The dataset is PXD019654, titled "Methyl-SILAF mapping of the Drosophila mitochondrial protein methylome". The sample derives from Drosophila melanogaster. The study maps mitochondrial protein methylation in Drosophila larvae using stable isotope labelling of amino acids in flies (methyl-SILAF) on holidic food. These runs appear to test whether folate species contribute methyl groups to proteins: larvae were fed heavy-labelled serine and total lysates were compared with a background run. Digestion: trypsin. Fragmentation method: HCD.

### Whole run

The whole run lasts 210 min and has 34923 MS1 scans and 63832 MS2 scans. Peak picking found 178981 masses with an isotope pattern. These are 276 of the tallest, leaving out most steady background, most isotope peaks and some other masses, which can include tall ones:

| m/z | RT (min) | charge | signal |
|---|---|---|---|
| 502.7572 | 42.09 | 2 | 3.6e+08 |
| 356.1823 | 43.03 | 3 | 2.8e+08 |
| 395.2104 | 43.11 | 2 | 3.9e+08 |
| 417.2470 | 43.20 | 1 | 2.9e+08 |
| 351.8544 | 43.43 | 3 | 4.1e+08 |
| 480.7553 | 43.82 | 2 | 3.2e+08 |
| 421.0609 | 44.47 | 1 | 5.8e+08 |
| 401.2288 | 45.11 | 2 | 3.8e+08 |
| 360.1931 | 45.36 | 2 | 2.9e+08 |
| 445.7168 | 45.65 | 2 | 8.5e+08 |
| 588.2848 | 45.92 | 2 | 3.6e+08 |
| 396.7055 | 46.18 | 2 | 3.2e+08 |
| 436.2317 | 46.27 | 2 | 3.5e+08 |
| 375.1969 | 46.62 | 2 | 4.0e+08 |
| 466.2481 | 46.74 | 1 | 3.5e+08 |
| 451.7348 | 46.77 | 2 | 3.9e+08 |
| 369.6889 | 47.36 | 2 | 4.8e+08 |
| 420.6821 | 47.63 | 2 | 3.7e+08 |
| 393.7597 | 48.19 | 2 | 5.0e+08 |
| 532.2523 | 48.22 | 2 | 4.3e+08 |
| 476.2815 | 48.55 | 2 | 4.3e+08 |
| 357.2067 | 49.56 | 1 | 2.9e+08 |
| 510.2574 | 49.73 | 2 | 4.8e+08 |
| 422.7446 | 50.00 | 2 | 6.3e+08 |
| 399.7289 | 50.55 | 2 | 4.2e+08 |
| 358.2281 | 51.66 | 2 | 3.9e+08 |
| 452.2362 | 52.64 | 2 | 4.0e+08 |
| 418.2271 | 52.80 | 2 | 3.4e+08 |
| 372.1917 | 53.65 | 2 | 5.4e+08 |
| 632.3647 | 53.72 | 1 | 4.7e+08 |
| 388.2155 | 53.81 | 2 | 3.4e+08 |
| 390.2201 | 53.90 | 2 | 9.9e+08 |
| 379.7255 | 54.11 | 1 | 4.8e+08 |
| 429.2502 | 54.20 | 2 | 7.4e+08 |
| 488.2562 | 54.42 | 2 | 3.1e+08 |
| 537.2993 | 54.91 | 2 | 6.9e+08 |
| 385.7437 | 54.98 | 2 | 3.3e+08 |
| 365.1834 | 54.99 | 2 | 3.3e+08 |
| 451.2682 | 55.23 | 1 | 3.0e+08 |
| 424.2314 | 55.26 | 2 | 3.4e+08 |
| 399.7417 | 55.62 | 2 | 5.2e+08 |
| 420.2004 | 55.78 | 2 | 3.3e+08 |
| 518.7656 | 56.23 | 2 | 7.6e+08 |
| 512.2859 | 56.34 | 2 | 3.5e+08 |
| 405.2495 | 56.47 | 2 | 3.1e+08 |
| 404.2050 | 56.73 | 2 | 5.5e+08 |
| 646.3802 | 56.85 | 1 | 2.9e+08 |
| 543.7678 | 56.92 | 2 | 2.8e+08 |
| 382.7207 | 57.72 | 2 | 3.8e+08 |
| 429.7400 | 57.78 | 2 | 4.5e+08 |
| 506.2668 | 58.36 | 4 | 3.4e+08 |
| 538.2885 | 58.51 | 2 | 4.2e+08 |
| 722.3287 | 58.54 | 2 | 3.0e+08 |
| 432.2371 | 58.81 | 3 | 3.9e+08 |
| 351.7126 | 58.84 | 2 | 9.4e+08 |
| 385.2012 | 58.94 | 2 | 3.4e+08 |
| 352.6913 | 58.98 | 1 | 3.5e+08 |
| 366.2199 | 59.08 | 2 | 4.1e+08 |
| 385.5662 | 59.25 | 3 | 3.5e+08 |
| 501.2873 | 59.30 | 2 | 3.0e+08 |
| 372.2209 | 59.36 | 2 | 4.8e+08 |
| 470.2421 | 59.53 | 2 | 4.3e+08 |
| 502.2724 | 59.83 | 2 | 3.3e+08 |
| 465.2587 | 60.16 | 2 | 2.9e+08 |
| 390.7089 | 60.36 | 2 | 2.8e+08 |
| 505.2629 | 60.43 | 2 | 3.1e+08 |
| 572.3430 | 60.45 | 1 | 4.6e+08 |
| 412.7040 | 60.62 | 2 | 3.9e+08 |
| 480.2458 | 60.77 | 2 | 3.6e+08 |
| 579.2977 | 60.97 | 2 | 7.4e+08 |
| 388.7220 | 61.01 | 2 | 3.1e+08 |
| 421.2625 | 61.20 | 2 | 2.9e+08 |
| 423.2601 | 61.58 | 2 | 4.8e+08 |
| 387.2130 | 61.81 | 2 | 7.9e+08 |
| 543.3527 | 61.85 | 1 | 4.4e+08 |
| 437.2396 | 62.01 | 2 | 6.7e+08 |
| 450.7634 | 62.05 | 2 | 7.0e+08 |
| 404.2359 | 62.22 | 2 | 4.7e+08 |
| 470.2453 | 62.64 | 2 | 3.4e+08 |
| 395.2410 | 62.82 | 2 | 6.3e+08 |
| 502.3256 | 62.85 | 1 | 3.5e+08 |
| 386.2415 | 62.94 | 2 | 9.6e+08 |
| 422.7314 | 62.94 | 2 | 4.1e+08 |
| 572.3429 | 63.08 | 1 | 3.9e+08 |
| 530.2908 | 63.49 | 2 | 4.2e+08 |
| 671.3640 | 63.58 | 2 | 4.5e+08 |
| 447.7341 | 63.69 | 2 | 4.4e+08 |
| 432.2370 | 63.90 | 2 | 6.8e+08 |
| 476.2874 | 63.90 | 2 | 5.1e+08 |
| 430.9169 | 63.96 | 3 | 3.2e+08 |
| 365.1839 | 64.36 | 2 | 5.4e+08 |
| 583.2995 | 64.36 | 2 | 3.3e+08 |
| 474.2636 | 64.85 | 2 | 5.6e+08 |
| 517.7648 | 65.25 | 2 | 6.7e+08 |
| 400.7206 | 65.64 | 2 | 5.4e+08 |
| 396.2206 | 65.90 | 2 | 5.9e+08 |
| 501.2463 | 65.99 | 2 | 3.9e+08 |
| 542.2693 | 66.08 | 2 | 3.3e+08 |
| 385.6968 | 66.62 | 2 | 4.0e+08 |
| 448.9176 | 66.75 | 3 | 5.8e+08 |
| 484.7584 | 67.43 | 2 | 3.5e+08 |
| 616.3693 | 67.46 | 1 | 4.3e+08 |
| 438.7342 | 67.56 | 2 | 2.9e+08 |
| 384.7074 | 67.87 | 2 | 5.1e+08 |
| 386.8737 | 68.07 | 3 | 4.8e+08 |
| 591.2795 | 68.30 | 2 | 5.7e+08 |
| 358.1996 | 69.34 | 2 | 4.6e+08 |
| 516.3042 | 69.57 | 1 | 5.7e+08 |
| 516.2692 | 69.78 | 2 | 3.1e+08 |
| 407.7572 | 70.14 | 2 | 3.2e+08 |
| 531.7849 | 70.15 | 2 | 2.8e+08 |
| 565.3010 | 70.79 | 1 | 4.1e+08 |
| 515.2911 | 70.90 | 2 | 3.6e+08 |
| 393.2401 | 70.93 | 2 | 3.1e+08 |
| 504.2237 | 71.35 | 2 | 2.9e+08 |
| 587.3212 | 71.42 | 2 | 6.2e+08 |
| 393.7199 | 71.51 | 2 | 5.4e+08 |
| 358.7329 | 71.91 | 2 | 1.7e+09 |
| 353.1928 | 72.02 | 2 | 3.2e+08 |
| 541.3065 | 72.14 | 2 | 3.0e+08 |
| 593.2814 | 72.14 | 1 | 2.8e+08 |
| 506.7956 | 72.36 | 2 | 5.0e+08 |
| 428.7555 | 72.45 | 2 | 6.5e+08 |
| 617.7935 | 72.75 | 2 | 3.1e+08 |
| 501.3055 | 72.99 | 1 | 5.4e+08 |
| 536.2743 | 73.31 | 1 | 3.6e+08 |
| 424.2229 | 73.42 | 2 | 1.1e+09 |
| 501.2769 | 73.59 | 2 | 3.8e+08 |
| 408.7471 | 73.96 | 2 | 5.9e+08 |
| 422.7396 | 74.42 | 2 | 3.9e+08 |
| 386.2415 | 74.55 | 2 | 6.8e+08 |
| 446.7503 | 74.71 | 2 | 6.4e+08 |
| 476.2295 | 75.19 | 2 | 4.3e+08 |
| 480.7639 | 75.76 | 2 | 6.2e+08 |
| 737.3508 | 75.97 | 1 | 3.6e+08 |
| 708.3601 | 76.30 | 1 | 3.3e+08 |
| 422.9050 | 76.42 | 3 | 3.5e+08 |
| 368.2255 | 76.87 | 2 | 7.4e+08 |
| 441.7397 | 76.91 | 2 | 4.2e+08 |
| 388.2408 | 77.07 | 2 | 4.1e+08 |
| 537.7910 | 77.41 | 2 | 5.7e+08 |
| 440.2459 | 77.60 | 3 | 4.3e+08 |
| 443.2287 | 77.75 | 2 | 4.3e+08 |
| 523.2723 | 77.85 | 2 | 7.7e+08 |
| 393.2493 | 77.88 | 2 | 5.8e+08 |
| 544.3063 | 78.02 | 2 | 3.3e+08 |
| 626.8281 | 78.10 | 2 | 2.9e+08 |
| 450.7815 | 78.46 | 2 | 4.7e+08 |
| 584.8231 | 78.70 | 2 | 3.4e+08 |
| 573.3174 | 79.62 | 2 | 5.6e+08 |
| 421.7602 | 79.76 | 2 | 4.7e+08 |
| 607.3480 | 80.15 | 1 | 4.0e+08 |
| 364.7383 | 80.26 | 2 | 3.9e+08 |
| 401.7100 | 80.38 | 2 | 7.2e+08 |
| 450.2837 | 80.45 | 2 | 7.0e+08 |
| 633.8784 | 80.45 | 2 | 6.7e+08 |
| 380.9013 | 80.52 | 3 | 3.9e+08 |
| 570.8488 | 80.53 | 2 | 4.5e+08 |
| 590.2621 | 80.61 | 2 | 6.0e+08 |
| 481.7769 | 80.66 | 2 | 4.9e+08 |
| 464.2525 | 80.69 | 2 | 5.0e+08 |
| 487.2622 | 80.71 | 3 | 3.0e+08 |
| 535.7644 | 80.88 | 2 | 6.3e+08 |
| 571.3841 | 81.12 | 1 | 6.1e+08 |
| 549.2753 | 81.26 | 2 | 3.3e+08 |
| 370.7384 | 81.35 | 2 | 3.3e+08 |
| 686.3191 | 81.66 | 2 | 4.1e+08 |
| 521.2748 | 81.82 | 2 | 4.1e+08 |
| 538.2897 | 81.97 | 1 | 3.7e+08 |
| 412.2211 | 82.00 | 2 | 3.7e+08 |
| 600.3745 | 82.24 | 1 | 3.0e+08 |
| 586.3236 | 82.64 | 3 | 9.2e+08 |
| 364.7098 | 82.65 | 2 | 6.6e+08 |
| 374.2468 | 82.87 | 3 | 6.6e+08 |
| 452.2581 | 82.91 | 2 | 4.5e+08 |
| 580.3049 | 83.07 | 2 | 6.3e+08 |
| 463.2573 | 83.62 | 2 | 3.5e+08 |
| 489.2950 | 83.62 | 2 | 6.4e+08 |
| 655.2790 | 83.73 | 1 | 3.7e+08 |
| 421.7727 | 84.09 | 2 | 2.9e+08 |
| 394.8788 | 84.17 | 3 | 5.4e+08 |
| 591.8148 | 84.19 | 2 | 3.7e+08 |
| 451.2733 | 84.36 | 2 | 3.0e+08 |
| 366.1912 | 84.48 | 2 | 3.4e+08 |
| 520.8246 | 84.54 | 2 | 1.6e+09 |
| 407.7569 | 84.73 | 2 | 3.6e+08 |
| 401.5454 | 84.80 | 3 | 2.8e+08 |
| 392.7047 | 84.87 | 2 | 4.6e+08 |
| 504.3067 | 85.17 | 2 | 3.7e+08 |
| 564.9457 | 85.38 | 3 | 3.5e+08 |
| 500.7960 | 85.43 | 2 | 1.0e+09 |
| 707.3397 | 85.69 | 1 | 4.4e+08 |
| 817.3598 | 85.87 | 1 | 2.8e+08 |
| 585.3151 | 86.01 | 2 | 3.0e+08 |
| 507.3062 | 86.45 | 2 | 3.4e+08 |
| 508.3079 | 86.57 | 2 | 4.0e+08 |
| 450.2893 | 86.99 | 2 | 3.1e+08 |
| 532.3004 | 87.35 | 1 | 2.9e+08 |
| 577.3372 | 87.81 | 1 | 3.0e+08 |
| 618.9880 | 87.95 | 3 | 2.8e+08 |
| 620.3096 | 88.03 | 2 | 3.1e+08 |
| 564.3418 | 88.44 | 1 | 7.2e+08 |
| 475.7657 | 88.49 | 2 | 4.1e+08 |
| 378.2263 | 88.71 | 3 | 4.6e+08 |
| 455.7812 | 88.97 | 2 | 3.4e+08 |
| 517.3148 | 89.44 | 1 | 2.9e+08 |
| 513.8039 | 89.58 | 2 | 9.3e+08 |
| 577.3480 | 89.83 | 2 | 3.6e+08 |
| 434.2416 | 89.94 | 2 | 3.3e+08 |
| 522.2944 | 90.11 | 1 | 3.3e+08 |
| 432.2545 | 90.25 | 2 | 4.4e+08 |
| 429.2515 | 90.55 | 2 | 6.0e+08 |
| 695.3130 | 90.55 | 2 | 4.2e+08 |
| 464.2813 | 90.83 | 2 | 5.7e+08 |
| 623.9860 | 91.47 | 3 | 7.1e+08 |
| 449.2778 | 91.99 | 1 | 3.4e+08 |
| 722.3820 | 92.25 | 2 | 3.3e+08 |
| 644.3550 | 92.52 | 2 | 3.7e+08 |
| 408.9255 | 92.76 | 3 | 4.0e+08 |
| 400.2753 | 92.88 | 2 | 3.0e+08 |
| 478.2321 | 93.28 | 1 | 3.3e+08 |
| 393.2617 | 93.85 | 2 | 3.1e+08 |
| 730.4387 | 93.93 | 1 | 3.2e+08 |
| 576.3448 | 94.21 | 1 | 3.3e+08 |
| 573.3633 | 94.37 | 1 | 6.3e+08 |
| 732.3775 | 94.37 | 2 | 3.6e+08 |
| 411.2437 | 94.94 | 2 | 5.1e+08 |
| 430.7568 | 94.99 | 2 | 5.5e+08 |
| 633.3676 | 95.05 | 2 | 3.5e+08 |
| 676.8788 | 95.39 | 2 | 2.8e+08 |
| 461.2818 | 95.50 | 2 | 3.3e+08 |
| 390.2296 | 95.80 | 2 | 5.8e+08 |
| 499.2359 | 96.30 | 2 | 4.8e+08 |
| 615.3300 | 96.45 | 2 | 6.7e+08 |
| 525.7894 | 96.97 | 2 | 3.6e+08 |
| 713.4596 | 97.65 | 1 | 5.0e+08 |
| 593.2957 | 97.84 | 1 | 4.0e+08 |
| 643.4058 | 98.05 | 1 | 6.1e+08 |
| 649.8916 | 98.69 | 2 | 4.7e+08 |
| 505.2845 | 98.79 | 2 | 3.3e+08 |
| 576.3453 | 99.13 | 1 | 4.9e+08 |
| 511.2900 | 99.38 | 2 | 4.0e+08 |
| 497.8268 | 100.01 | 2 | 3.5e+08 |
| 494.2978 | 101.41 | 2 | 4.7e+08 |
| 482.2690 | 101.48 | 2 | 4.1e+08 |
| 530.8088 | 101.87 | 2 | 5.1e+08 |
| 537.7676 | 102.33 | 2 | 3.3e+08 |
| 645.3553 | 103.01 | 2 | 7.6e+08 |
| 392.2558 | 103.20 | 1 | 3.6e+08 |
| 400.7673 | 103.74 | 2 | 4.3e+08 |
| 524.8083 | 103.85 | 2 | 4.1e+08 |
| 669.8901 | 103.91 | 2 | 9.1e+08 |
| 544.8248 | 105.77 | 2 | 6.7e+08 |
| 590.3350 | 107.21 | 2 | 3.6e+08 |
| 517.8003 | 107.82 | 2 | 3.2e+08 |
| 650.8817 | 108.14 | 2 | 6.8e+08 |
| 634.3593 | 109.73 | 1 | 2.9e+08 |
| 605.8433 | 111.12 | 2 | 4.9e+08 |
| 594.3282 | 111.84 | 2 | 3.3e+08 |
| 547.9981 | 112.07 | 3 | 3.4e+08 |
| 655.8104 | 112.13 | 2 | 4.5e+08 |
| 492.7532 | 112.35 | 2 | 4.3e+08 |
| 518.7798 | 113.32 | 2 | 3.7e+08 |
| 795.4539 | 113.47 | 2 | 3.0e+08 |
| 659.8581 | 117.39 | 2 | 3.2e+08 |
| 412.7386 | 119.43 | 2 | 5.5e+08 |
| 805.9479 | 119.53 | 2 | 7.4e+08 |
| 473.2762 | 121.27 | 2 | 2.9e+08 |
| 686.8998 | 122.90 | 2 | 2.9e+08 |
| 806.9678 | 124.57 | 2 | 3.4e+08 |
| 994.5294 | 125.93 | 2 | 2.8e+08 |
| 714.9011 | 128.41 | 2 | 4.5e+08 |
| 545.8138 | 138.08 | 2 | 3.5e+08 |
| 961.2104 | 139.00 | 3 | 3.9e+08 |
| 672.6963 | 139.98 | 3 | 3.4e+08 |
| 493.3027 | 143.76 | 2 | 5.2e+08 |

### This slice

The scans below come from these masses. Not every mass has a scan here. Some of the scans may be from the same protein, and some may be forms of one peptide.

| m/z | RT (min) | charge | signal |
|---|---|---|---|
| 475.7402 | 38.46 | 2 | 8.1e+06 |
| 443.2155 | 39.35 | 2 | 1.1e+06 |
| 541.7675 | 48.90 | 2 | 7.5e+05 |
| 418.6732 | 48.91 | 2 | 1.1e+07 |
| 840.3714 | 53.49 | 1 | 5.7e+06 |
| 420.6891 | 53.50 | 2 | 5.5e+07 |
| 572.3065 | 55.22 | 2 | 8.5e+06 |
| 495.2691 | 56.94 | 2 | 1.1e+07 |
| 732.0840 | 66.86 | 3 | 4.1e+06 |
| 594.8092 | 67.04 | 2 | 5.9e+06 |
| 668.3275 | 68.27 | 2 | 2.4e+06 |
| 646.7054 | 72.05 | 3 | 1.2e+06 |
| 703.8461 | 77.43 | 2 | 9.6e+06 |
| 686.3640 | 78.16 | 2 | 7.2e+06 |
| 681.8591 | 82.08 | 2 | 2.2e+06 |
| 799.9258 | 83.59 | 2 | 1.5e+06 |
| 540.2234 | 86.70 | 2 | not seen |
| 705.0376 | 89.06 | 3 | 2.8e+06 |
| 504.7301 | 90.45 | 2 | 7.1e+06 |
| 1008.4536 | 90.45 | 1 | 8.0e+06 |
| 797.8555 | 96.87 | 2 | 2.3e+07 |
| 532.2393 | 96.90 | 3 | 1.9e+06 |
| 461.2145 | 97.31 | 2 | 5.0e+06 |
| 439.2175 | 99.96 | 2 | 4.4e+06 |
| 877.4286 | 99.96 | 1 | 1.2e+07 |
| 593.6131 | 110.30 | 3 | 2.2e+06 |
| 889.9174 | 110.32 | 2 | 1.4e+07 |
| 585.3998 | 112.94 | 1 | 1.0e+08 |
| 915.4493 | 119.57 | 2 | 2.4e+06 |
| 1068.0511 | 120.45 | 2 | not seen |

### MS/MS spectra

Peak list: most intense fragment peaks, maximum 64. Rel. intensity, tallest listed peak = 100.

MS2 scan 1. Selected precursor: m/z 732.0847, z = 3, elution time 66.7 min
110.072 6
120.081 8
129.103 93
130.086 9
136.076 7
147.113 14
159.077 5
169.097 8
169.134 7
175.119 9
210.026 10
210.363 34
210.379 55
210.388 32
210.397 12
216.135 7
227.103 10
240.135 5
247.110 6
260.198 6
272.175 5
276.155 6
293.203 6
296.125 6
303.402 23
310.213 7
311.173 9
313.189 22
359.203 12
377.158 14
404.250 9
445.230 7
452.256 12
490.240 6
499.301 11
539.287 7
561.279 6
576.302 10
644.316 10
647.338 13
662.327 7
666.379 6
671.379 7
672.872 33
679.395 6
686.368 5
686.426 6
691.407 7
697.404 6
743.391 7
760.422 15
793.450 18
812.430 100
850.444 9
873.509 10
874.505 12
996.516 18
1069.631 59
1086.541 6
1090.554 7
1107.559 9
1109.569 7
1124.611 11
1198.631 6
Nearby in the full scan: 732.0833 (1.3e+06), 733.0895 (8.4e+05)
Annotation:
  147.11 y1 +K
  276.16 y2 +E
  404.25 y3 +K
  576.30 y5 +GD
  647.34 y6 +A
  760.42 y7 +L
  873.51 y8 +L
  1069.63 y10 +PV
  691.41 y13++ +PSK
  499.30 b5
  697.40 b7 +PT
  812.43 b8 +D
  996.52 b10 +PS
  1124.61 b11 +K
  129.10 y1-H2O
  130.09 y1-NH3
  743.39 y7-NH3
  679.40 b7-H2O
  310.21 internal-PVL
  313.19 internal-PSK
  874.51 y8 13C
Candidate sequences:
1) LRGATPTDPSKPVLLAGDKEK selected as M+1 (99%)
Protein: FI03684p (CG10512-RA, B5RIN9)

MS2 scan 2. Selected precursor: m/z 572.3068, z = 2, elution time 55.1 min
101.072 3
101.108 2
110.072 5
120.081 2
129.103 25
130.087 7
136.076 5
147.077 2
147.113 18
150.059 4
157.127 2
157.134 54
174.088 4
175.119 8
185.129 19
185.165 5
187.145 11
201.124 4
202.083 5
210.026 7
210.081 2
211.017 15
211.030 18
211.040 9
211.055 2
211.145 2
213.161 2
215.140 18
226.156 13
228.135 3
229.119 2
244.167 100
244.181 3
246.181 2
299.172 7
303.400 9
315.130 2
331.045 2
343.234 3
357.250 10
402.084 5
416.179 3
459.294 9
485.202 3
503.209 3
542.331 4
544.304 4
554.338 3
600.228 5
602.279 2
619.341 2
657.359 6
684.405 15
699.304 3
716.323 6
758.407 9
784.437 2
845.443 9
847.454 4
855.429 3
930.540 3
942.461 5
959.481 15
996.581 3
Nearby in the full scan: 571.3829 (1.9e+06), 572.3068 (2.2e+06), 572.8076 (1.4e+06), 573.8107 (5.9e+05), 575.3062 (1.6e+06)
Annotation:
  147.11 y1 +K
  244.17 y2 +P
  343.23 y3 +V
  542.33 y6 +GAA
  657.36 y7 +D
  758.41 y8 +T
  845.44 y9 +S
  959.48 y10 +N
  185.13 b2 +AI
  299.17 b3 +N
  602.28 b6 +STD
  129.10 y1-H2O
  130.09 y1-NH3
  226.16 y2-H2O
  942.46 y10-NH3
  157.13 a2
  174.09 internal-NS-CO
  202.08 internal-NS
  228.14 internal-IN
  315.13 internal-DGAA
  101.11 immonium K
Candidate sequences:
1) AINSTDGAAVPK (99%)
Protein: FI03684p (CG10512-RA, B5RIN9)

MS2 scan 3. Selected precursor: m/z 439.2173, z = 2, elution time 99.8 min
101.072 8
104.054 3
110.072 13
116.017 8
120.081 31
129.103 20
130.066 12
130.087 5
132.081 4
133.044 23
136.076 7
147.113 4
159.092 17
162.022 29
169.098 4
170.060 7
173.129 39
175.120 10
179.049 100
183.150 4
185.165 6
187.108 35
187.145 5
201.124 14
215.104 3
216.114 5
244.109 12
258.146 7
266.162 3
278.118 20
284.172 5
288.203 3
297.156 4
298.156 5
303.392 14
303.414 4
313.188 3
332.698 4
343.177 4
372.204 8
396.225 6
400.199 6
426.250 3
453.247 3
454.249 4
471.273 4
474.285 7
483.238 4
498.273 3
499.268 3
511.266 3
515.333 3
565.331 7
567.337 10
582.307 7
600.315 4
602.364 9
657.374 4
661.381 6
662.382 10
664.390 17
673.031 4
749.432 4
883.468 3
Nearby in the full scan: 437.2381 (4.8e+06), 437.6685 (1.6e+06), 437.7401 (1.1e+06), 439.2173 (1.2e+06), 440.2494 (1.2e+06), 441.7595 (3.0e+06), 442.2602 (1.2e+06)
Annotation:
  179.05 y1 +C[+57.0215]
  278.12 y2 +V
  201.12 b2 +TV
  258.15 b3 +G
  600.32 b6 +VGW
  396.23 b5-H2O
  582.31 b6-H2O
  173.13 a2
  313.19 internal-VGVG
  343.18 internal-VGW
  400.20 internal-GVGW
  133.04 immonium C(cam)
  159.09 immonium W
Candidate sequences:
1) TVGVGWVC[+57.0215] (90%)
Protein: FI03684p (CG10512-RA, B5RIN9)

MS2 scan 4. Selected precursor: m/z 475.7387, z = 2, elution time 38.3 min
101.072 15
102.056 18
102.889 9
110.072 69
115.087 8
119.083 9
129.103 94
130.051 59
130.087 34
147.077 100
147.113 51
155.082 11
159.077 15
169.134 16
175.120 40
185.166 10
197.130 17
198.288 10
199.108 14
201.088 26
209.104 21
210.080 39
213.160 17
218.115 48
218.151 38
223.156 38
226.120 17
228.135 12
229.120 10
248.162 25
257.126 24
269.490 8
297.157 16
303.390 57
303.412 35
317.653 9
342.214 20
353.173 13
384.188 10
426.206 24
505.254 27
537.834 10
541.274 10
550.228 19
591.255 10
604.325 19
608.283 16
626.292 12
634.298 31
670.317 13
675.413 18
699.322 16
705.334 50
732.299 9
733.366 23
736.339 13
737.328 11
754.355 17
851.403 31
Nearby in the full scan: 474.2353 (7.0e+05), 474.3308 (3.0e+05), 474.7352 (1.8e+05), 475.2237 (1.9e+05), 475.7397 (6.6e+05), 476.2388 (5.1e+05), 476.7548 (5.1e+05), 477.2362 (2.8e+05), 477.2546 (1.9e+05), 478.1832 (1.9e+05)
Annotation:
  147.08 y1 +Q
  218.12 y2 +A
  626.29 y6
  754.36 y7 +Q
  851.40 y8 +P
  426.21 y8++
  197.13 b2 +VP
  604.33 b6
  733.37 b7 +E
  130.05 y1-NH3
  201.09 y2-NH3
  608.28 y6-H2O
  736.34 y7-H2O
  737.33 y7-NH3
  169.13 a2
  297.16 internal-PQA
  505.25 internal-PQAHA
  634.30 internal-PQAHAE
  101.07 immonium Q
  102.06 immonium E
  110.07 immonium H
Candidate sequences:
1) VPQAHAEAQ (99%)
Protein: FI03684p (CG10512-RA, B5RIN9)

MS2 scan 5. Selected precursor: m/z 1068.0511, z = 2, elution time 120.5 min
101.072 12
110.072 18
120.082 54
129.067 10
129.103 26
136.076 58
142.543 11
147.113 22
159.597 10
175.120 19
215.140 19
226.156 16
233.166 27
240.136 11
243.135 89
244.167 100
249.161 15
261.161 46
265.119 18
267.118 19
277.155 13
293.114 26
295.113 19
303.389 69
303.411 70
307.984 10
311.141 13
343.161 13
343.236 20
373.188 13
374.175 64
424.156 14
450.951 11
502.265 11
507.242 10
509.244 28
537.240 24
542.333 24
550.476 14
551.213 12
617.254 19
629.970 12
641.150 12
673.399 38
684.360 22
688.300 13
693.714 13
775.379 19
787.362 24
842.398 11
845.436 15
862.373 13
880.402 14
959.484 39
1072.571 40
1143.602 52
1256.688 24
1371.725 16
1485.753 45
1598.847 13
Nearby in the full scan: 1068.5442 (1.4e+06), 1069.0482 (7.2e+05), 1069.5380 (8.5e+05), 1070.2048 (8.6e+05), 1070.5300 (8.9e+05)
Compared with scan 2, the neutral mass is about 991.49 Da heavier. Shared peaks include scan 2's y1, y2, y3, y6, y9 and y10.
Annotation:
  147.11 y1 +K
  244.17 y2 +P
  343.24 y3 +V
  542.33 y6 +GAA
  845.44 y9 +STD
  959.48 y10 +N
  1072.57 y11 +I
  1143.60 y12 +A
  1256.69 y13 +L
  1371.73 y14 +D
  1485.75 y15 +N
  1598.85 y16 +I
  243.14 b2 +LE
  374.18 b3 +M
  537.24 b4 +Y
  129.10 y1-H2O
  226.16 y2-H2O
  862.37 b7-NH3
  215.14 a2
  509.24 a4
  101.07 internal-GA-CO
  129.07 internal-GA
  249.16 internal-YI-CO
  267.12 internal-MY-CO
  277.16 internal-YI
  295.11 internal-MY
  343.16 internal-IND
  424.16 internal-EMY
  136.08 immonium Y
Candidate sequences:
1) LEMYINDLAINSTDGAAVPK (90%)
Protein: FI03684p (CG10512-RA, B5RIN9)

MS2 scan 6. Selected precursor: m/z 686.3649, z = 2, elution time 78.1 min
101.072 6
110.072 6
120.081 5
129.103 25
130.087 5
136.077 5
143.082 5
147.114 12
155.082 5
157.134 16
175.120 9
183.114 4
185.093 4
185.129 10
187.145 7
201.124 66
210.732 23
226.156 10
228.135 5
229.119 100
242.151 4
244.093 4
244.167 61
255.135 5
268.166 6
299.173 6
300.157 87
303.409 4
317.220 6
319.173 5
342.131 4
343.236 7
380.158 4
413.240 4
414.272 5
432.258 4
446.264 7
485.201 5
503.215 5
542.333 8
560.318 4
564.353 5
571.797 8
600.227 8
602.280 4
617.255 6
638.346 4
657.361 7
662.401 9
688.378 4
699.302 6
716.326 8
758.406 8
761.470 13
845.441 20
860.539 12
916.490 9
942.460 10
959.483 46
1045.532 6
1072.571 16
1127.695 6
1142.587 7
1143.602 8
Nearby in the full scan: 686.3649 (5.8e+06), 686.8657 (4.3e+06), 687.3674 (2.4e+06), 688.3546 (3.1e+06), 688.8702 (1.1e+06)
Relative to scan 2, this peptide measures about 228.12 Da heavier. Shared peaks include scan 2's y1, y2, y3, y6, y7, y8, y9 and y10. Moved by the same mass: scan 2's b2 to 413.24 (b4 here).
Annotation:
  147.11 y1 +K
  244.17 y2 +P
  343.24 y3 +V
  414.27 y4 +A
  542.33 y6 +GA
  657.36 y7 +D
  758.41 y8 +T
  845.44 y9 +S
  959.48 y10 +N
  1072.57 y11 +I
  1143.60 y12 +A
  229.12 b2 +DL
  300.16 b3 +A
  413.24 b4 +I
  129.10 y1-H2O
  130.09 y1-NH3
  226.16 y2-H2O
  942.46 y10-NH3
  201.12 a2
  143.08 internal-AA
  157.13 internal-LA-CO
  185.13 internal-LA
  228.14 internal-IN
  242.15 internal-AAV
  244.09 internal-DGA
  268.17 internal-AVP
  299.17 internal-AIN
Candidate sequences:
1) DLAINSTDGAAVPK (99%)
Protein: FI03684p (CG10512-RA, B5RIN9)

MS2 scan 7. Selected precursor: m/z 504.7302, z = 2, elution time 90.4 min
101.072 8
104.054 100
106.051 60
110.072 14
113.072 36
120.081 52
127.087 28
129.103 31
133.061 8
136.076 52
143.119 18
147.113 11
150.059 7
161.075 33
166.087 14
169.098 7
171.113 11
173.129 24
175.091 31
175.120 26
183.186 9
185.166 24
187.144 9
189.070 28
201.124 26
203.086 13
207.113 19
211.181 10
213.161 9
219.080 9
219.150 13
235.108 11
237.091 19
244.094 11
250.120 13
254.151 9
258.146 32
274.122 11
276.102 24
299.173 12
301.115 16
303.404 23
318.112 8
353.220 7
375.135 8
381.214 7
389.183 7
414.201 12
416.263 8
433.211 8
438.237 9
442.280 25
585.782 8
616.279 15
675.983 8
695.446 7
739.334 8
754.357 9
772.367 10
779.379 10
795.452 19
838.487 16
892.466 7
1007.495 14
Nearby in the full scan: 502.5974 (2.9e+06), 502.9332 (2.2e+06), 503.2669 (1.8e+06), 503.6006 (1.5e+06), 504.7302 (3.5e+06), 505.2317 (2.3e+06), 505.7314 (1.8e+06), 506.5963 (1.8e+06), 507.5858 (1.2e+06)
Annotation:
  106.05 y1 +S
  237.09 y2 +M
  203.09 b2 +AM
  318.11 b3 +D
  616.28 b6 +QGL
  772.37 b8 +VG
  219.08 y2-H2O
  276.10 y3-H2O
  754.36 b8-H2O
  175.09 a2
  299.17 internal-QGL
  301.12 internal-DQG
  375.14 internal-MDQ
  414.20 internal-DQGL
  101.07 immonium Q
  104.05 immonium M
Candidate sequences:
1) AMDQGLVGMS (99%)
Protein: FI03684p (CG10512-RA, B5RIN9)

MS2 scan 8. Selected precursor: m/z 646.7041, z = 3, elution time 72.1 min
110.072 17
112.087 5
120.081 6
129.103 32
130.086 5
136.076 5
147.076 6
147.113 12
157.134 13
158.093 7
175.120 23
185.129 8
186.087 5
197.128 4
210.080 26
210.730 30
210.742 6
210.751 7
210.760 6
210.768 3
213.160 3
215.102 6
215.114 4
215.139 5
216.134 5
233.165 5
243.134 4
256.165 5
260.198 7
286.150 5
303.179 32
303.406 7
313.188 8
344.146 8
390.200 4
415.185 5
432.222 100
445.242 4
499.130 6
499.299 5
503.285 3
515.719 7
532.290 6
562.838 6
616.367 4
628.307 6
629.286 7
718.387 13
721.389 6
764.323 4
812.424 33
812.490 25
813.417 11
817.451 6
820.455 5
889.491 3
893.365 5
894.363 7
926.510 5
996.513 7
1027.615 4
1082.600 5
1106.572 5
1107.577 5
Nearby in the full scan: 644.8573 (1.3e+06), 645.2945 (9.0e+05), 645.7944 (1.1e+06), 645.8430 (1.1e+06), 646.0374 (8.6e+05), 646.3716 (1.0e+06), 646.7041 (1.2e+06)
Annotation:
  147.11 y1 +K
  390.20 y4 +AGD
  503.29 y5 +L
  616.37 y6 +L
  812.49 y8 +PV
  1027.62 y10 +SK
  562.84 y11++ +P
  499.30 b5
  812.42 b8 +PTD
  996.51 b10 +PS
  129.10 y1-H2O
  130.09 y1-NH3
  1107.58 b11-NH3
  112.09 immonium R-NH3
Candidate sequences:
1) LRGATPTDPSKPVLLAGDK selected as M+2 (99%)
Protein: FI03684p (CG10512-RA, B5RIN9)

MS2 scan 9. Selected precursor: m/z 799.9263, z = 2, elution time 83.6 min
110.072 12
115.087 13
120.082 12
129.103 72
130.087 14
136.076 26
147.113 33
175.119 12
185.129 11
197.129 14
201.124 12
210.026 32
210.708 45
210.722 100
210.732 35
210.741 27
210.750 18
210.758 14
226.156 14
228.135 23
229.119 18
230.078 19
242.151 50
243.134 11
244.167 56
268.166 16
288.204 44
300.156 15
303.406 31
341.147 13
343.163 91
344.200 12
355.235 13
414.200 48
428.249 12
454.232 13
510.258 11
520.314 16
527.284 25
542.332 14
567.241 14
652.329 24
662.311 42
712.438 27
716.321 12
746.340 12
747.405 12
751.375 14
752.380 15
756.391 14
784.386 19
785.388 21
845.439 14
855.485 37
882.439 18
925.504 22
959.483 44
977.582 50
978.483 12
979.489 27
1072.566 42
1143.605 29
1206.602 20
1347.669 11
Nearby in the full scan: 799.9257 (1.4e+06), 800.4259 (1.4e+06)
Compared with scan 6, this peptide measures about 227.12 Da heavier. The peaks in common include scan 6's y1, y2, y6, y9, y10, y11 and y12. Shifted by that mass: that scan's b3 to 527.28 (b5 here).
Annotation:
  147.11 y1 +K
  244.17 y2 +P
  542.33 y6
  845.44 y9 +STD
  959.48 y10 +N
  1072.57 y11 +I
  1143.61 y12 +A
  228.14 b2 +IN
  343.16 b3 +D
  527.28 b5 +LA
  129.10 y1-H2O
  130.09 y1-NH3
  226.16 y2-H2O
  510.26 b5-NH3
  242.15 internal-AAV
  268.17 internal-AVP
  300.16 internal-DLA
  414.20 internal-NDLA
Candidate sequences:
1) INDLAINSTDGAAVPK (99%)
Protein: FI03684p (CG10512-RA, B5RIN9)

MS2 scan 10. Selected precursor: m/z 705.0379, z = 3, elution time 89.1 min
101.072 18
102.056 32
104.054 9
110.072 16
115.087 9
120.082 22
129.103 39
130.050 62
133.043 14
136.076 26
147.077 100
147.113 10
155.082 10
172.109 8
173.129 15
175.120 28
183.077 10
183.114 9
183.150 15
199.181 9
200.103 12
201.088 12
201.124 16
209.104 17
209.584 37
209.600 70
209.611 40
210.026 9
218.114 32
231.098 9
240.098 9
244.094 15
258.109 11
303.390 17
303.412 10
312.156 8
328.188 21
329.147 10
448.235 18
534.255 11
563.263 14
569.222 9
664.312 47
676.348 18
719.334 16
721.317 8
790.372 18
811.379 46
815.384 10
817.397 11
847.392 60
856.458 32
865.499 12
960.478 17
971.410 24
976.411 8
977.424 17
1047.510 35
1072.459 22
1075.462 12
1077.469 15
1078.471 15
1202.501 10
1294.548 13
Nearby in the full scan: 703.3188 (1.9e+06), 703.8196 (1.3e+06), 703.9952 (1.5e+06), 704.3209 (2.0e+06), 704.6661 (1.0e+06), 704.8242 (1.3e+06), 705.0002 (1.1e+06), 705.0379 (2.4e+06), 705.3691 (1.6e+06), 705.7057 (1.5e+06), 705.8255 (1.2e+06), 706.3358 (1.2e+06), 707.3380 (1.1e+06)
Annotation:
  147.11 y1 +K
  534.26 y5
  719.33 y7 +NA
  790.37 y8 +A
  847.39 y9 +G
  960.48 y10 +L
  1047.51 y11 +S
  856.46 b9
  129.10 y1-H2O
  183.11 b2-NH3
  312.16 b3-NH3
  102.06 immonium E
Candidate sequences:
1) AKEAALGTNPLSLGANATNGDK (90%)
Protein: FI03684p (CG10512-RA, B5RIN9)

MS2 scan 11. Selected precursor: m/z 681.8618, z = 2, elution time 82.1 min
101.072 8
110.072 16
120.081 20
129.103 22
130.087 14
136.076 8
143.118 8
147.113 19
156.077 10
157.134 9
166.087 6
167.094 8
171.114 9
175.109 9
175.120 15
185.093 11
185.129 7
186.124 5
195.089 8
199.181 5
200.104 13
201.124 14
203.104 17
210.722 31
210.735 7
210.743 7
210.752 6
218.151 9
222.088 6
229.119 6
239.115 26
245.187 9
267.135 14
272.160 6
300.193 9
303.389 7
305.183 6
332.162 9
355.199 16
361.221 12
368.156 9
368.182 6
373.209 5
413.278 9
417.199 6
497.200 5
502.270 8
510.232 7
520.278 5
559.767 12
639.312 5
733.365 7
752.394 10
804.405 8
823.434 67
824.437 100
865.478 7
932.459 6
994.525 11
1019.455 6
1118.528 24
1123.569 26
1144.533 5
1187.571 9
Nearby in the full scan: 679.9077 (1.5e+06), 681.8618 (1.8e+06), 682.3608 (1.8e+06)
Annotation:
  245.19 y2 +LL
  733.37 b7
  804.41 b8 +A
  932.46 b9 +Q
  1118.53 b11 +AD
  559.77 b11++
  101.07 immonium Q
  110.07 immonium H
Candidate sequences:
1) VPQAHAEAQADLL (45%)
Protein: FI03684p (CG10512-RA, B5RIN9), if the peptide is right

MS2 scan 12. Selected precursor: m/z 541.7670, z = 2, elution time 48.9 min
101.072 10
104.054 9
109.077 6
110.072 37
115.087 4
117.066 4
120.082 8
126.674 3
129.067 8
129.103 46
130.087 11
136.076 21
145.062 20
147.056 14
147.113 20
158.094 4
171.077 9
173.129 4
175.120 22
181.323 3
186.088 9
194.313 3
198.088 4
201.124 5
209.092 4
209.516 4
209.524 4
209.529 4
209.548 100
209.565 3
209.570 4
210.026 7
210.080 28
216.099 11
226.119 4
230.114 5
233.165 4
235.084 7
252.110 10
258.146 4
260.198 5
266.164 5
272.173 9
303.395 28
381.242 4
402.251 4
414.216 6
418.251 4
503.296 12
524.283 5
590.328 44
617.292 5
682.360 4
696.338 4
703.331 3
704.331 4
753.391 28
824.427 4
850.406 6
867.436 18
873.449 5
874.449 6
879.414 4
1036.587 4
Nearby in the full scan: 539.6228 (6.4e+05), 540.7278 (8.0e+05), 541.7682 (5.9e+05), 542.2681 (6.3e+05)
Annotation:
  175.12 y1 +R
  402.25 y3 +QV
  503.30 y4 +T
  590.33 y5 +S
  753.39 y6 +Y
  867.44 y7 +N
  145.06 b2 +SG
  216.10 b3 +A
  158.09 y1-NH3
  850.41 y7-NH3
  198.09 b3-H2O
  117.07 a2
  101.07 immonium Q
  136.08 immonium Y
Candidate sequences:
1) SGANYSTQVR (99%)
Protein: FI03684p (CG10512-RA, B5RIN9)

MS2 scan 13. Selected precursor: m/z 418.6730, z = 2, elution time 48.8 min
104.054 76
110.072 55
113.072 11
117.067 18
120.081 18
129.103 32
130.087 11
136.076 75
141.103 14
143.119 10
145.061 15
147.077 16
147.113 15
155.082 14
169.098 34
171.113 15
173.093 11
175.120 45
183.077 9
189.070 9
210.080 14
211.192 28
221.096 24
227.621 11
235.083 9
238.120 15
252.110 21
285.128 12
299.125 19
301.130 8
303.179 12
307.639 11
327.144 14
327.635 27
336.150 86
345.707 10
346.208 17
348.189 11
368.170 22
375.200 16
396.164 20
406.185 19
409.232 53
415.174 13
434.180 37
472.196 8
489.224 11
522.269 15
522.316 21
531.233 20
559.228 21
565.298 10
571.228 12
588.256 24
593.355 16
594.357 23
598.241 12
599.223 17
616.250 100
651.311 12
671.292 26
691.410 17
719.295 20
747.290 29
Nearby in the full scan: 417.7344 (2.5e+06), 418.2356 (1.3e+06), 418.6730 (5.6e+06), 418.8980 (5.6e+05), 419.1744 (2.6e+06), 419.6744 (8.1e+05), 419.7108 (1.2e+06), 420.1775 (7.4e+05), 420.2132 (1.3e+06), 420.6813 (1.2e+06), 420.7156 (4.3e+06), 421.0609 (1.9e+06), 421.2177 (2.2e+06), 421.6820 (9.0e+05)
Annotation:
  221.10 y2 +MA
  145.06 b2 +GS
  396.16 b4 +NH
  559.23 b5 +Y
  616.25 b6 +G
  747.29 b7 +M
  598.24 b6-H2O
  599.22 b6-NH3
  117.07 a2
  368.17 a4
  531.23 a5
  588.26 a6
  719.30 a7
  415.17 internal-NHY
  472.20 internal-NHYG
  104.05 immonium M
  110.07 immonium H
  136.08 immonium Y
Candidate sequences:
1) GSNHYGMA (95%)
Protein: FI03684p (CG10512-RA, B5RIN9)

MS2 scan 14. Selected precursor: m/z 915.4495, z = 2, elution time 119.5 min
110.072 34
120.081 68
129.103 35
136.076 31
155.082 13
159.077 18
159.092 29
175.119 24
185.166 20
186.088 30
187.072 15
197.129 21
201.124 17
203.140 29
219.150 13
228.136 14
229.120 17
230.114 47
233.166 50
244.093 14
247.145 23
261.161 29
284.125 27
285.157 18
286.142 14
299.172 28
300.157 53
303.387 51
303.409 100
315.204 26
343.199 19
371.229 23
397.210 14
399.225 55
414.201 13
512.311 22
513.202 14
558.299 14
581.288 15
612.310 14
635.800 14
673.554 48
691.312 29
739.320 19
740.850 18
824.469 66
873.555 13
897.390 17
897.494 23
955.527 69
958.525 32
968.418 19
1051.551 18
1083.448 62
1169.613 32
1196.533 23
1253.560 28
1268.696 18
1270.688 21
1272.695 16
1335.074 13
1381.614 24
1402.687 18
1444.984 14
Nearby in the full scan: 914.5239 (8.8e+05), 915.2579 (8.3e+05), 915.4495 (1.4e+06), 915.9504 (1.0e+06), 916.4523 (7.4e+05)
Annotation:
  203.14 y2 +IA
  739.32 b7
  897.39 b9 +SA
  968.42 b10 +A
  1083.45 b11 +D
  1196.53 b12 +L
  1253.56 b13 +G
  1381.61 b14 +Q
  691.31 b14++
  740.85 b15++ +V
  230.11 internal-SAA
  244.09 internal-GAD
  285.16 internal-GQV
  286.14 internal-DLG
  299.17 internal-LGQ
  300.16 internal-ADL
  414.20 internal-DLGQ
  110.07 immonium H
  120.08 immonium F
  159.09 immonium W
Candidate sequences:
1) WTHAGADSAADLGQVFIA (99%)
Protein: FI03684p (CG10512-RA, B5RIN9)

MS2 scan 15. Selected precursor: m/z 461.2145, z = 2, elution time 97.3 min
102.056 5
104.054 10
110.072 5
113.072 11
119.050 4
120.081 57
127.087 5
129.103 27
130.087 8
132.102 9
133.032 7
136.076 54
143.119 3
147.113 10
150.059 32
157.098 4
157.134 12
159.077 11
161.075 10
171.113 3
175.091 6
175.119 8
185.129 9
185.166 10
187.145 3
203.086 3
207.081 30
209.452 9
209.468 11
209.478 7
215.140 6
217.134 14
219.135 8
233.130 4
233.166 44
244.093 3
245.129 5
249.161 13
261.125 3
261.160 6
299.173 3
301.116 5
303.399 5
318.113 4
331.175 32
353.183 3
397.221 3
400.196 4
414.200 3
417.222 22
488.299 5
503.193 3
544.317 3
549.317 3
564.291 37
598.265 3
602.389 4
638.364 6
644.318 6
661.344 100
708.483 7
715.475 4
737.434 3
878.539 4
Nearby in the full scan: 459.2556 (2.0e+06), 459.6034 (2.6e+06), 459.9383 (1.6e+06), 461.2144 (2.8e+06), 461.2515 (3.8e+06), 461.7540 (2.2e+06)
Compared with scan 7, this peptide measures about 87.03 Da lighter. The peaks in common include scan 7's b2 and b3. Moved by the same mass: scan 7's y2 to 150.06 (y1 here).
Annotation:
  150.06 y1 +M
  207.08 y2 +G
  203.09 b2 +AM
  318.11 b3 +D
  503.19 b5 +QG
  598.27 b6-H2O
  175.09 a2
  104.05 immonium M
Candidate sequences:
1) AMDQGLVGM (70%)
Protein: FI03684p (CG10512-RA, B5RIN9), if the peptide is right

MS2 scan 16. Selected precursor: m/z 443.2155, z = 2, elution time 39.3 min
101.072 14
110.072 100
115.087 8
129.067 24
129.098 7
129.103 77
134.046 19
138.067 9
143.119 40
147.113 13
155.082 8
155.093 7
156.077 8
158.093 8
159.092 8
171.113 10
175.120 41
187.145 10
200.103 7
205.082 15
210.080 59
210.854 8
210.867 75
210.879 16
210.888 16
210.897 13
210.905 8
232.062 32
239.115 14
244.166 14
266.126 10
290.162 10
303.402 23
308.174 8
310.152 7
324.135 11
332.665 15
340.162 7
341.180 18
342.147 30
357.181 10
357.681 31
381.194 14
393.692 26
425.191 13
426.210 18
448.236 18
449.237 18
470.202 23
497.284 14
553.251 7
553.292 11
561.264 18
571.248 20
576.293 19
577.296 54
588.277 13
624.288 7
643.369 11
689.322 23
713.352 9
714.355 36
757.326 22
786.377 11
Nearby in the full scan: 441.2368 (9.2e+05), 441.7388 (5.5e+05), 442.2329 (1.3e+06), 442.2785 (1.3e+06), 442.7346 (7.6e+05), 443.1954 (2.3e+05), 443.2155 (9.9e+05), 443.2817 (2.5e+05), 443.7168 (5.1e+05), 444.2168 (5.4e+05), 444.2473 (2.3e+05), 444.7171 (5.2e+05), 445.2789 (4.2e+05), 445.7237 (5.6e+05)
Annotation:
  134.05 y1 +D
  205.08 y2 +A
  470.20 y5 +HAG
  571.25 y6 +T
  757.33 y7 +W
  553.29 b4
  341.18 b6++ +AG
  332.67 b6-NH3++
  110.07 immonium H
  159.09 immonium W
Candidate sequences:
1) KWTHAGAD (90%)
Protein: FI03684p (CG10512-RA, B5RIN9)

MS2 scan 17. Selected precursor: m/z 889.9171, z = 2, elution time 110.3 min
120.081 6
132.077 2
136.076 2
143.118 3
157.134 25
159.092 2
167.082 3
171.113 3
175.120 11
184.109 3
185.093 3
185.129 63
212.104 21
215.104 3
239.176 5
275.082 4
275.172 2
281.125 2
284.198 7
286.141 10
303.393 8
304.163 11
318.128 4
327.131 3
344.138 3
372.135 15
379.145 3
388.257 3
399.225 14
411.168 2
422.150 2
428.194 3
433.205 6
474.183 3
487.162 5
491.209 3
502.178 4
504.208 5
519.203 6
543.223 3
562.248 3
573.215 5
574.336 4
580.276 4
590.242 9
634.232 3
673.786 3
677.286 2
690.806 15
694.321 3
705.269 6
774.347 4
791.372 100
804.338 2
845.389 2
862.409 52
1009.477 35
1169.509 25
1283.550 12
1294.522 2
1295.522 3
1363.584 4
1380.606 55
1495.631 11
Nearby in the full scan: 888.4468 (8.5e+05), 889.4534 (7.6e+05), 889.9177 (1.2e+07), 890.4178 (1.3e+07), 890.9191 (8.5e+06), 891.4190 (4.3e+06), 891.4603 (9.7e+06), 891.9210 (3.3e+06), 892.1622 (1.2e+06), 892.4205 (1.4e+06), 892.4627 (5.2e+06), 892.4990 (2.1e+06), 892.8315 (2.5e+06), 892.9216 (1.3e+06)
Annotation:
  175.12 y1 +R
  304.16 y2 +E
  433.21 y3 +E
  580.28 y4 +F
  694.32 y5 +N
  791.37 y6 +P
  862.41 y7 +A
  1009.48 y8 +F
  1169.51 y9 +C[+57.0215]
  1283.55 y10 +N
  1380.61 y11 +P
  690.81 y11++
  1495.63 y12 +D
  185.13 b2 +IA
  284.20 b3 +V
  399.23 b4 +D
  677.29 y5-NH3
  774.35 y6-NH3
  845.39 y7-NH3
  1363.58 y11-NH3
  157.13 a2
  143.12 internal-AV-CO
  171.11 internal-AV
  184.11 internal-PN-CO
  212.10 internal-PN
  215.10 internal-VD
  275.08 internal-NC[+57.0215]
  286.14 internal-AVD
  327.13 internal-DPN
  372.14 internal-PNC[+57.0215]
  379.15 internal-C[+57.0215]FA
  422.15 internal-NC[+57.0215]F
  487.16 internal-DPNC[+57.0215]
  519.20 internal-PNC[+57.0215]F
  590.24 internal-PNC[+57.0215]FA
  120.08 immonium F
Candidate sequences:
1) IAVDPNC[+57.0215]FAPNFEER (99%)
Protein: FI03684p (CG10512-RA, B5RIN9)

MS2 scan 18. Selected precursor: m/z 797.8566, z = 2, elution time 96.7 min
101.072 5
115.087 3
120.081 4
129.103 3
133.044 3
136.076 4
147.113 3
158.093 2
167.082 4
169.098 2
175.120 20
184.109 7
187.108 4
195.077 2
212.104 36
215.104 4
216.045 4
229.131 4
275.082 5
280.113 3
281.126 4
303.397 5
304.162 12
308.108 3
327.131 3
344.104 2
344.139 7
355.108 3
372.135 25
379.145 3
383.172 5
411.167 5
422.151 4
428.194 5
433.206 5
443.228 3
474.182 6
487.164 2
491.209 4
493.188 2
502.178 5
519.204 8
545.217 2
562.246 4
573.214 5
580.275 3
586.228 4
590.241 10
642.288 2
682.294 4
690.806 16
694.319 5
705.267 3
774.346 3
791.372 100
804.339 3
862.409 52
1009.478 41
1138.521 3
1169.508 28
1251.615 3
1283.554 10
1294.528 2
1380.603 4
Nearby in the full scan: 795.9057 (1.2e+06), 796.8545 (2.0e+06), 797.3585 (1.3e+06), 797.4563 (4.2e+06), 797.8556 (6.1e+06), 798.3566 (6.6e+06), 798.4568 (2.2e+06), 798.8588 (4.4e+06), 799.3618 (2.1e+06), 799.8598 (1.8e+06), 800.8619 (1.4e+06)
Relative to scan 17, this peptide measures about 184.12 Da lighter. Shared peaks include that scan's y5, y6, y7, y8, y9, y10, y11 and y11++. Moved by the same mass: scan 17's b4 to 215.10 (b2 here).
Annotation:
  175.12 y1 +R
  304.16 y2 +E
  433.21 y3 +E
  580.28 y4 +F
  694.32 y5 +N
  791.37 y6 +P
  862.41 y7 +A
  1009.48 y8 +F
  1169.51 y9 +C[+57.0215]
  1283.55 y10 +N
  1380.60 y11 +P
  690.81 y11++
  215.10 b2 +VD
  586.23 b5 +PNC[+57.0215]
  804.34 b7 +FA
  158.09 y1-NH3
  774.35 y6-NH3
  682.29 y11-NH3++
  187.11 a2
  169.10 internal-AP
  184.11 internal-PN-CO
  212.10 internal-PN
  275.08 internal-NC[+57.0215]
  280.11 internal-C[+57.0215]F-CO
  308.11 internal-C[+57.0215]F
  327.13 internal-DPN
  372.14 internal-PNC[+57.0215]
  379.15 internal-C[+57.0215]FA
  422.15 internal-NC[+57.0215]F
  487.16 internal-DPNC[+57.0215]
  493.19 internal-NC[+57.0215]FA
  519.20 internal-PNC[+57.0215]F
  590.24 internal-PNC[+57.0215]FA
  120.08 immonium F
  133.04 immonium C(cam)
Candidate sequences:
1) VDPNC[+57.0215]FAPNFEER (99%)
Protein: FI03684p (CG10512-RA, B5RIN9)

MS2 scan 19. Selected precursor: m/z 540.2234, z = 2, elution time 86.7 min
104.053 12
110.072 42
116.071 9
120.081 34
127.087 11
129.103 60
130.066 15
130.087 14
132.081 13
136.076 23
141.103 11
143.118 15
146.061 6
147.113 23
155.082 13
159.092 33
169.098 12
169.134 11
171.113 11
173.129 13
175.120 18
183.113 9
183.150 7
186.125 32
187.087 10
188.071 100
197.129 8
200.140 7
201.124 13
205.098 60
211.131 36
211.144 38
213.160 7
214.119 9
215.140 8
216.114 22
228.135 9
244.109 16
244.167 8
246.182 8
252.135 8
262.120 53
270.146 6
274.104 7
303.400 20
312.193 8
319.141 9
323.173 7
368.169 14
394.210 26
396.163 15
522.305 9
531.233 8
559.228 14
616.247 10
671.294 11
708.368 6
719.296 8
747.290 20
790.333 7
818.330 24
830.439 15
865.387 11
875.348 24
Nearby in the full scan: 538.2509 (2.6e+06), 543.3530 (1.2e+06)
Against scan 13, the neutral mass is about 243.10 Da heavier. The peaks in common include that scan's b4, b5, b6 and b7.
Annotation:
  205.10 y1 +W
  262.12 y2 +G
  396.16 b4
  559.23 b5 +Y
  616.25 b6 +G
  747.29 b7 +M
  818.33 b8 +A
  875.35 b9 +G
  187.09 y1-H2O
  244.11 y2-H2O
  368.17 a4
  531.23 a5
  719.30 a7
  790.33 a8
  104.05 immonium M
  110.07 immonium H
  136.08 immonium Y
  159.09 immonium W
Candidate sequences:
1) GSNHYGMAGW (99%)
Protein: FI03684p (CG10512-RA, B5RIN9)

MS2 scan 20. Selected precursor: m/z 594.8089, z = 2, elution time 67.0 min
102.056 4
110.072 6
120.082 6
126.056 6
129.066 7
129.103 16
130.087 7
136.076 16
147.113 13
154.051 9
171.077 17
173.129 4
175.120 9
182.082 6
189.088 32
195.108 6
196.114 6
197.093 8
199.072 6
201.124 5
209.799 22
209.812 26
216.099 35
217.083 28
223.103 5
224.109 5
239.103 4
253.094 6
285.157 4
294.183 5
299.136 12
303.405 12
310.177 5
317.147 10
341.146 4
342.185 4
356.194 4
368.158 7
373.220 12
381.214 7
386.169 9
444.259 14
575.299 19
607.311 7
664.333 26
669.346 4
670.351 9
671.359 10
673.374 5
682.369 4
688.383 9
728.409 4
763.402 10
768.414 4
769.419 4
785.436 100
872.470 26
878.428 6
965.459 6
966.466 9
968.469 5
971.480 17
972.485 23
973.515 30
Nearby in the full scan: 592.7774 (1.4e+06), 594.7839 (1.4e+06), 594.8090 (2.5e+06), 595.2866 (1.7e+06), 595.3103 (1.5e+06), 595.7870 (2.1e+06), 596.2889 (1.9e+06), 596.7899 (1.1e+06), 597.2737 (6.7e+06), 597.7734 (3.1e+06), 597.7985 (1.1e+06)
Annotation:
  175.12 y1 +R
  373.22 y3 +PT
  444.26 y4 +A
  575.30 y5 +M
  688.38 y6 +L
  785.44 y7 +P
  872.47 y8 +S
  973.52 y9 +T
  216.10 b2 +TN
  317.15 b3 +T
  356.19 y3-NH3
  671.36 y6-NH3
  768.41 y7-NH3
  199.07 b2-NH3
  299.14 b3-H2O
  386.17 b4-H2O
  171.08 internal-TS-H2O
  189.09 internal-TS
  342.19 internal-PLM
Candidate sequences:
1) TNTSPLMAPTR (99%)
Protein: FI03684p (CG10512-RA, B5RIN9)

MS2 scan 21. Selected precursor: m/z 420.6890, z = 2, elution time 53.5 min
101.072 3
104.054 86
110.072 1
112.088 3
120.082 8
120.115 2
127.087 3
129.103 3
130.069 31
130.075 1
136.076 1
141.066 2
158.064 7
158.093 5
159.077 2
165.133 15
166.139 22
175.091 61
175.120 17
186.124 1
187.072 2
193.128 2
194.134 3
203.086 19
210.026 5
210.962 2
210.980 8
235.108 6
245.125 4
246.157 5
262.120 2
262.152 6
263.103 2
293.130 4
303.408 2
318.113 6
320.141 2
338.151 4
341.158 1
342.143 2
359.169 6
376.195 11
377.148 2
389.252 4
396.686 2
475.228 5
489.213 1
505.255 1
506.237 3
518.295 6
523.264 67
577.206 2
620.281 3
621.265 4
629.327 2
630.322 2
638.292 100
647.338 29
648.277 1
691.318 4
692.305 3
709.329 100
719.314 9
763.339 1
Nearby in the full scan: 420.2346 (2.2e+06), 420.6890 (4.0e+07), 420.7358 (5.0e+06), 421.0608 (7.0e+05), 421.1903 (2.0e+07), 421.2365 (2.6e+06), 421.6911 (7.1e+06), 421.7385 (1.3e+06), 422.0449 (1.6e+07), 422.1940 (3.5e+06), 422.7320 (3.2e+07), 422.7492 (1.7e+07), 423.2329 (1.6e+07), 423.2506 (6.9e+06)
Annotation:
  175.12 y1 +R
  262.15 y2 +S
  376.20 y3 +N
  523.26 y4 +F
  638.29 y5 +D
  709.33 y6 +A
  203.09 b2 +MA
  318.11 b3 +D
  158.09 y1-NH3
  245.13 y2-NH3
  359.17 y3-NH3
  505.26 y4-H2O
  506.24 y4-NH3
  620.28 y5-H2O
  621.27 y5-NH3
  691.32 y6-H2O
  692.31 y6-NH3
  175.09 a2
  159.08 internal-AD-CO
  187.07 internal-AD
  235.11 internal-DF-CO
  262.12 internal-FN
  263.10 internal-DF
  377.15 internal-DFN
  104.05 immonium M
  112.09 immonium R-NH3
  120.08 immonium F
Candidate sequences:
1) MADFNSR (99%)
Protein: FI03684p (CG10512-RA, B5RIN9)

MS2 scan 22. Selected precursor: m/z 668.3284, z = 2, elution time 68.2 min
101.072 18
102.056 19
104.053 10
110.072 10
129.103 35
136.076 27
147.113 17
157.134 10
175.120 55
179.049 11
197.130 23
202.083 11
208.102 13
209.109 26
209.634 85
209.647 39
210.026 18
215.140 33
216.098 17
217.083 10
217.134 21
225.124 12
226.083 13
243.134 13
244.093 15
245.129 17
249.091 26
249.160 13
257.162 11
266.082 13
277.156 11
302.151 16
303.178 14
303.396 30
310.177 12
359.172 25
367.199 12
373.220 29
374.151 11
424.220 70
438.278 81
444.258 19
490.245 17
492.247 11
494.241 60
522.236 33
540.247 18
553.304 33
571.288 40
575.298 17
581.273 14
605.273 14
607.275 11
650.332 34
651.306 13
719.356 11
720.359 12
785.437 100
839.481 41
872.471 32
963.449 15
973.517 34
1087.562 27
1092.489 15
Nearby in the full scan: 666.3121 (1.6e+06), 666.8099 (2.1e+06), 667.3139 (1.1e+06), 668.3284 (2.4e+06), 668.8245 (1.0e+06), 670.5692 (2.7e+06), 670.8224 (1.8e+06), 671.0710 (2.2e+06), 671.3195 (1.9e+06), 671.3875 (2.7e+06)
Against scan 20, the neutral mass is about 147.04 Da heavier. Recurring here: that scan's y1, y3, y4, y5, y7, y8 and y9.
Annotation:
  175.12 y1 +R
  373.22 y3 +PT
  444.26 y4 +A
  575.30 y5 +M
  785.44 y7 +PL
  872.47 y8 +S
  973.52 y9 +T
  1087.56 y10 +N
  249.09 b2 +M[+15.9949]T
  104.05 immonium M
Candidate sequences:
1) M[+15.9949]TNTSPLMAPTR (99%)
Protein: FI03684p (CG10512-RA, B5RIN9)

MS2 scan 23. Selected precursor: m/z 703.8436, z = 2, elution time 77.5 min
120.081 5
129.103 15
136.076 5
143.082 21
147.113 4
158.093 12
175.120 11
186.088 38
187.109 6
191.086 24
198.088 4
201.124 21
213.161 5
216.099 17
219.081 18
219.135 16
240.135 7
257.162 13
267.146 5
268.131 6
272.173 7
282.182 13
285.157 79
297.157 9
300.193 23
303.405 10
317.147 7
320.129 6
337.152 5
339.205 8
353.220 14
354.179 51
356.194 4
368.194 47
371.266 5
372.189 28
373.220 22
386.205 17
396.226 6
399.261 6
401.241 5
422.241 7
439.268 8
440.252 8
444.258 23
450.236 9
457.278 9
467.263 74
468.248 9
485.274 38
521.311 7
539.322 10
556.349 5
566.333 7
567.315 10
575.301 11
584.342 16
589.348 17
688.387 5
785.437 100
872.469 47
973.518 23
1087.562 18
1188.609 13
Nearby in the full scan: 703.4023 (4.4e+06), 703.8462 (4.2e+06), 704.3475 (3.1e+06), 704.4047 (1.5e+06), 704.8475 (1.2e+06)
Compared with scan 20, the neutral mass is about 218.07 Da heavier. The peaks in common include that scan's y1, y3, y4, y5, y6, y7, y8 and y9.
Annotation:
  175.12 y1 +R
  373.22 y3 +PT
  444.26 y4 +A
  575.30 y5 +M
  688.39 y6 +L
  785.44 y7 +P
  872.47 y8 +S
  973.52 y9 +T
  1087.56 y10 +N
  1188.61 y11 +T
  219.08 b2 +SM
  320.13 b3 +T
  158.09 y1-NH3
  356.19 y3-NH3
  191.09 a2
  317.15 internal-TNT
Candidate sequences:
1) SMTNTSPLMAPTR (99%)
Protein: FI03684p (CG10512-RA, B5RIN9)

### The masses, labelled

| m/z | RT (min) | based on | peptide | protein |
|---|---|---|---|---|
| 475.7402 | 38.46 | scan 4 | VPQAHAEAQ | FI03684p (B5RIN9) |
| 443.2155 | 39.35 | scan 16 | KWTHAGAD | FI03684p (B5RIN9) |
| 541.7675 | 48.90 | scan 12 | SGANYSTQVR | FI03684p (B5RIN9) |
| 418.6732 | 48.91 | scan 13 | GSNHYGMA | FI03684p (B5RIN9) |
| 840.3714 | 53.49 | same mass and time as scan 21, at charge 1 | MADFNSR | FI03684p (B5RIN9) |
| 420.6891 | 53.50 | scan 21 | MADFNSR | FI03684p (B5RIN9) |
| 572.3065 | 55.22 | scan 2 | AINSTDGAAVPK | FI03684p (B5RIN9) |
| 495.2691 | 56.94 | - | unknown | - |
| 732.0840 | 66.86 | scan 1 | LRGATPTDPSKPVLLAGDKEK selected as M+1 | FI03684p (B5RIN9) |
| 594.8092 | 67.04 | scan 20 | TNTSPLMAPTR | FI03684p (B5RIN9) |
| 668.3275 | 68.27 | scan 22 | M[+15.9949]TNTSPLMAPTR | FI03684p (B5RIN9) |
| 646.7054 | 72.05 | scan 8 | LRGATPTDPSKPVLLAGDK selected as M+2 | FI03684p (B5RIN9) |
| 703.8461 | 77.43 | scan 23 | SMTNTSPLMAPTR | FI03684p (B5RIN9) |
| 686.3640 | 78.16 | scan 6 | DLAINSTDGAAVPK | FI03684p (B5RIN9) |
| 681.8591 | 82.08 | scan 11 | VPQAHAEAQADLL (only a guess) | FI03684p (B5RIN9), if the peptide is right |
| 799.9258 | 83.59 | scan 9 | INDLAINSTDGAAVPK | FI03684p (B5RIN9) |
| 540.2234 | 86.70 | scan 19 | GSNHYGMAGW | FI03684p (B5RIN9) |
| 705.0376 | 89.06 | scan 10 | AKEAALGTNPLSLGANATNGDK | FI03684p (B5RIN9) |
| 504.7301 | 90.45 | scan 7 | AMDQGLVGMS | FI03684p (B5RIN9) |
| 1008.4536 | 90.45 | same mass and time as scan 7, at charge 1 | AMDQGLVGMS | FI03684p (B5RIN9) |
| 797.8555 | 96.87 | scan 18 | VDPNC[+57.0215]FAPNFEER | FI03684p (B5RIN9) |
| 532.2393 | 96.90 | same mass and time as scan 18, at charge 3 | VDPNC[+57.0215]FAPNFEER | FI03684p (B5RIN9) |
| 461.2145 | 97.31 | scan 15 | AMDQGLVGM (uncertain) | FI03684p (B5RIN9), if the peptide is right |
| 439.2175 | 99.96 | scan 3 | TVGVGWVC[+57.0215] | FI03684p (B5RIN9) |
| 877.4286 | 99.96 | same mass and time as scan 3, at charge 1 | TVGVGWVC[+57.0215] | FI03684p (B5RIN9) |
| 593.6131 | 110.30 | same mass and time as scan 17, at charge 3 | IAVDPNC[+57.0215]FAPNFEER | FI03684p (B5RIN9) |
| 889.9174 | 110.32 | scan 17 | IAVDPNC[+57.0215]FAPNFEER | FI03684p (B5RIN9) |
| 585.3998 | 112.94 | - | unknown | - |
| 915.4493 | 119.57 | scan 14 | WTHAGADSAADLGQVFIA | FI03684p (B5RIN9) |
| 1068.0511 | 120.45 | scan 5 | LEMYINDLAINSTDGAAVPK | FI03684p (B5RIN9) |

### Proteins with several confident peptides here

- Scans 1, 2, 3, 4, 5, 6, 7, 8, 9, 10, 12, 13, 14, 16, 17, 18, 19, 20, 21, 22 and 23: 21 peptides of FI03684p (CG10512-RA, B5RIN9). These scans cover residues 169-177, 197-216, 251-258, 261-270, 275-318 and 397-466 of its 503 residues. Scans 11 and 15 may belong here too.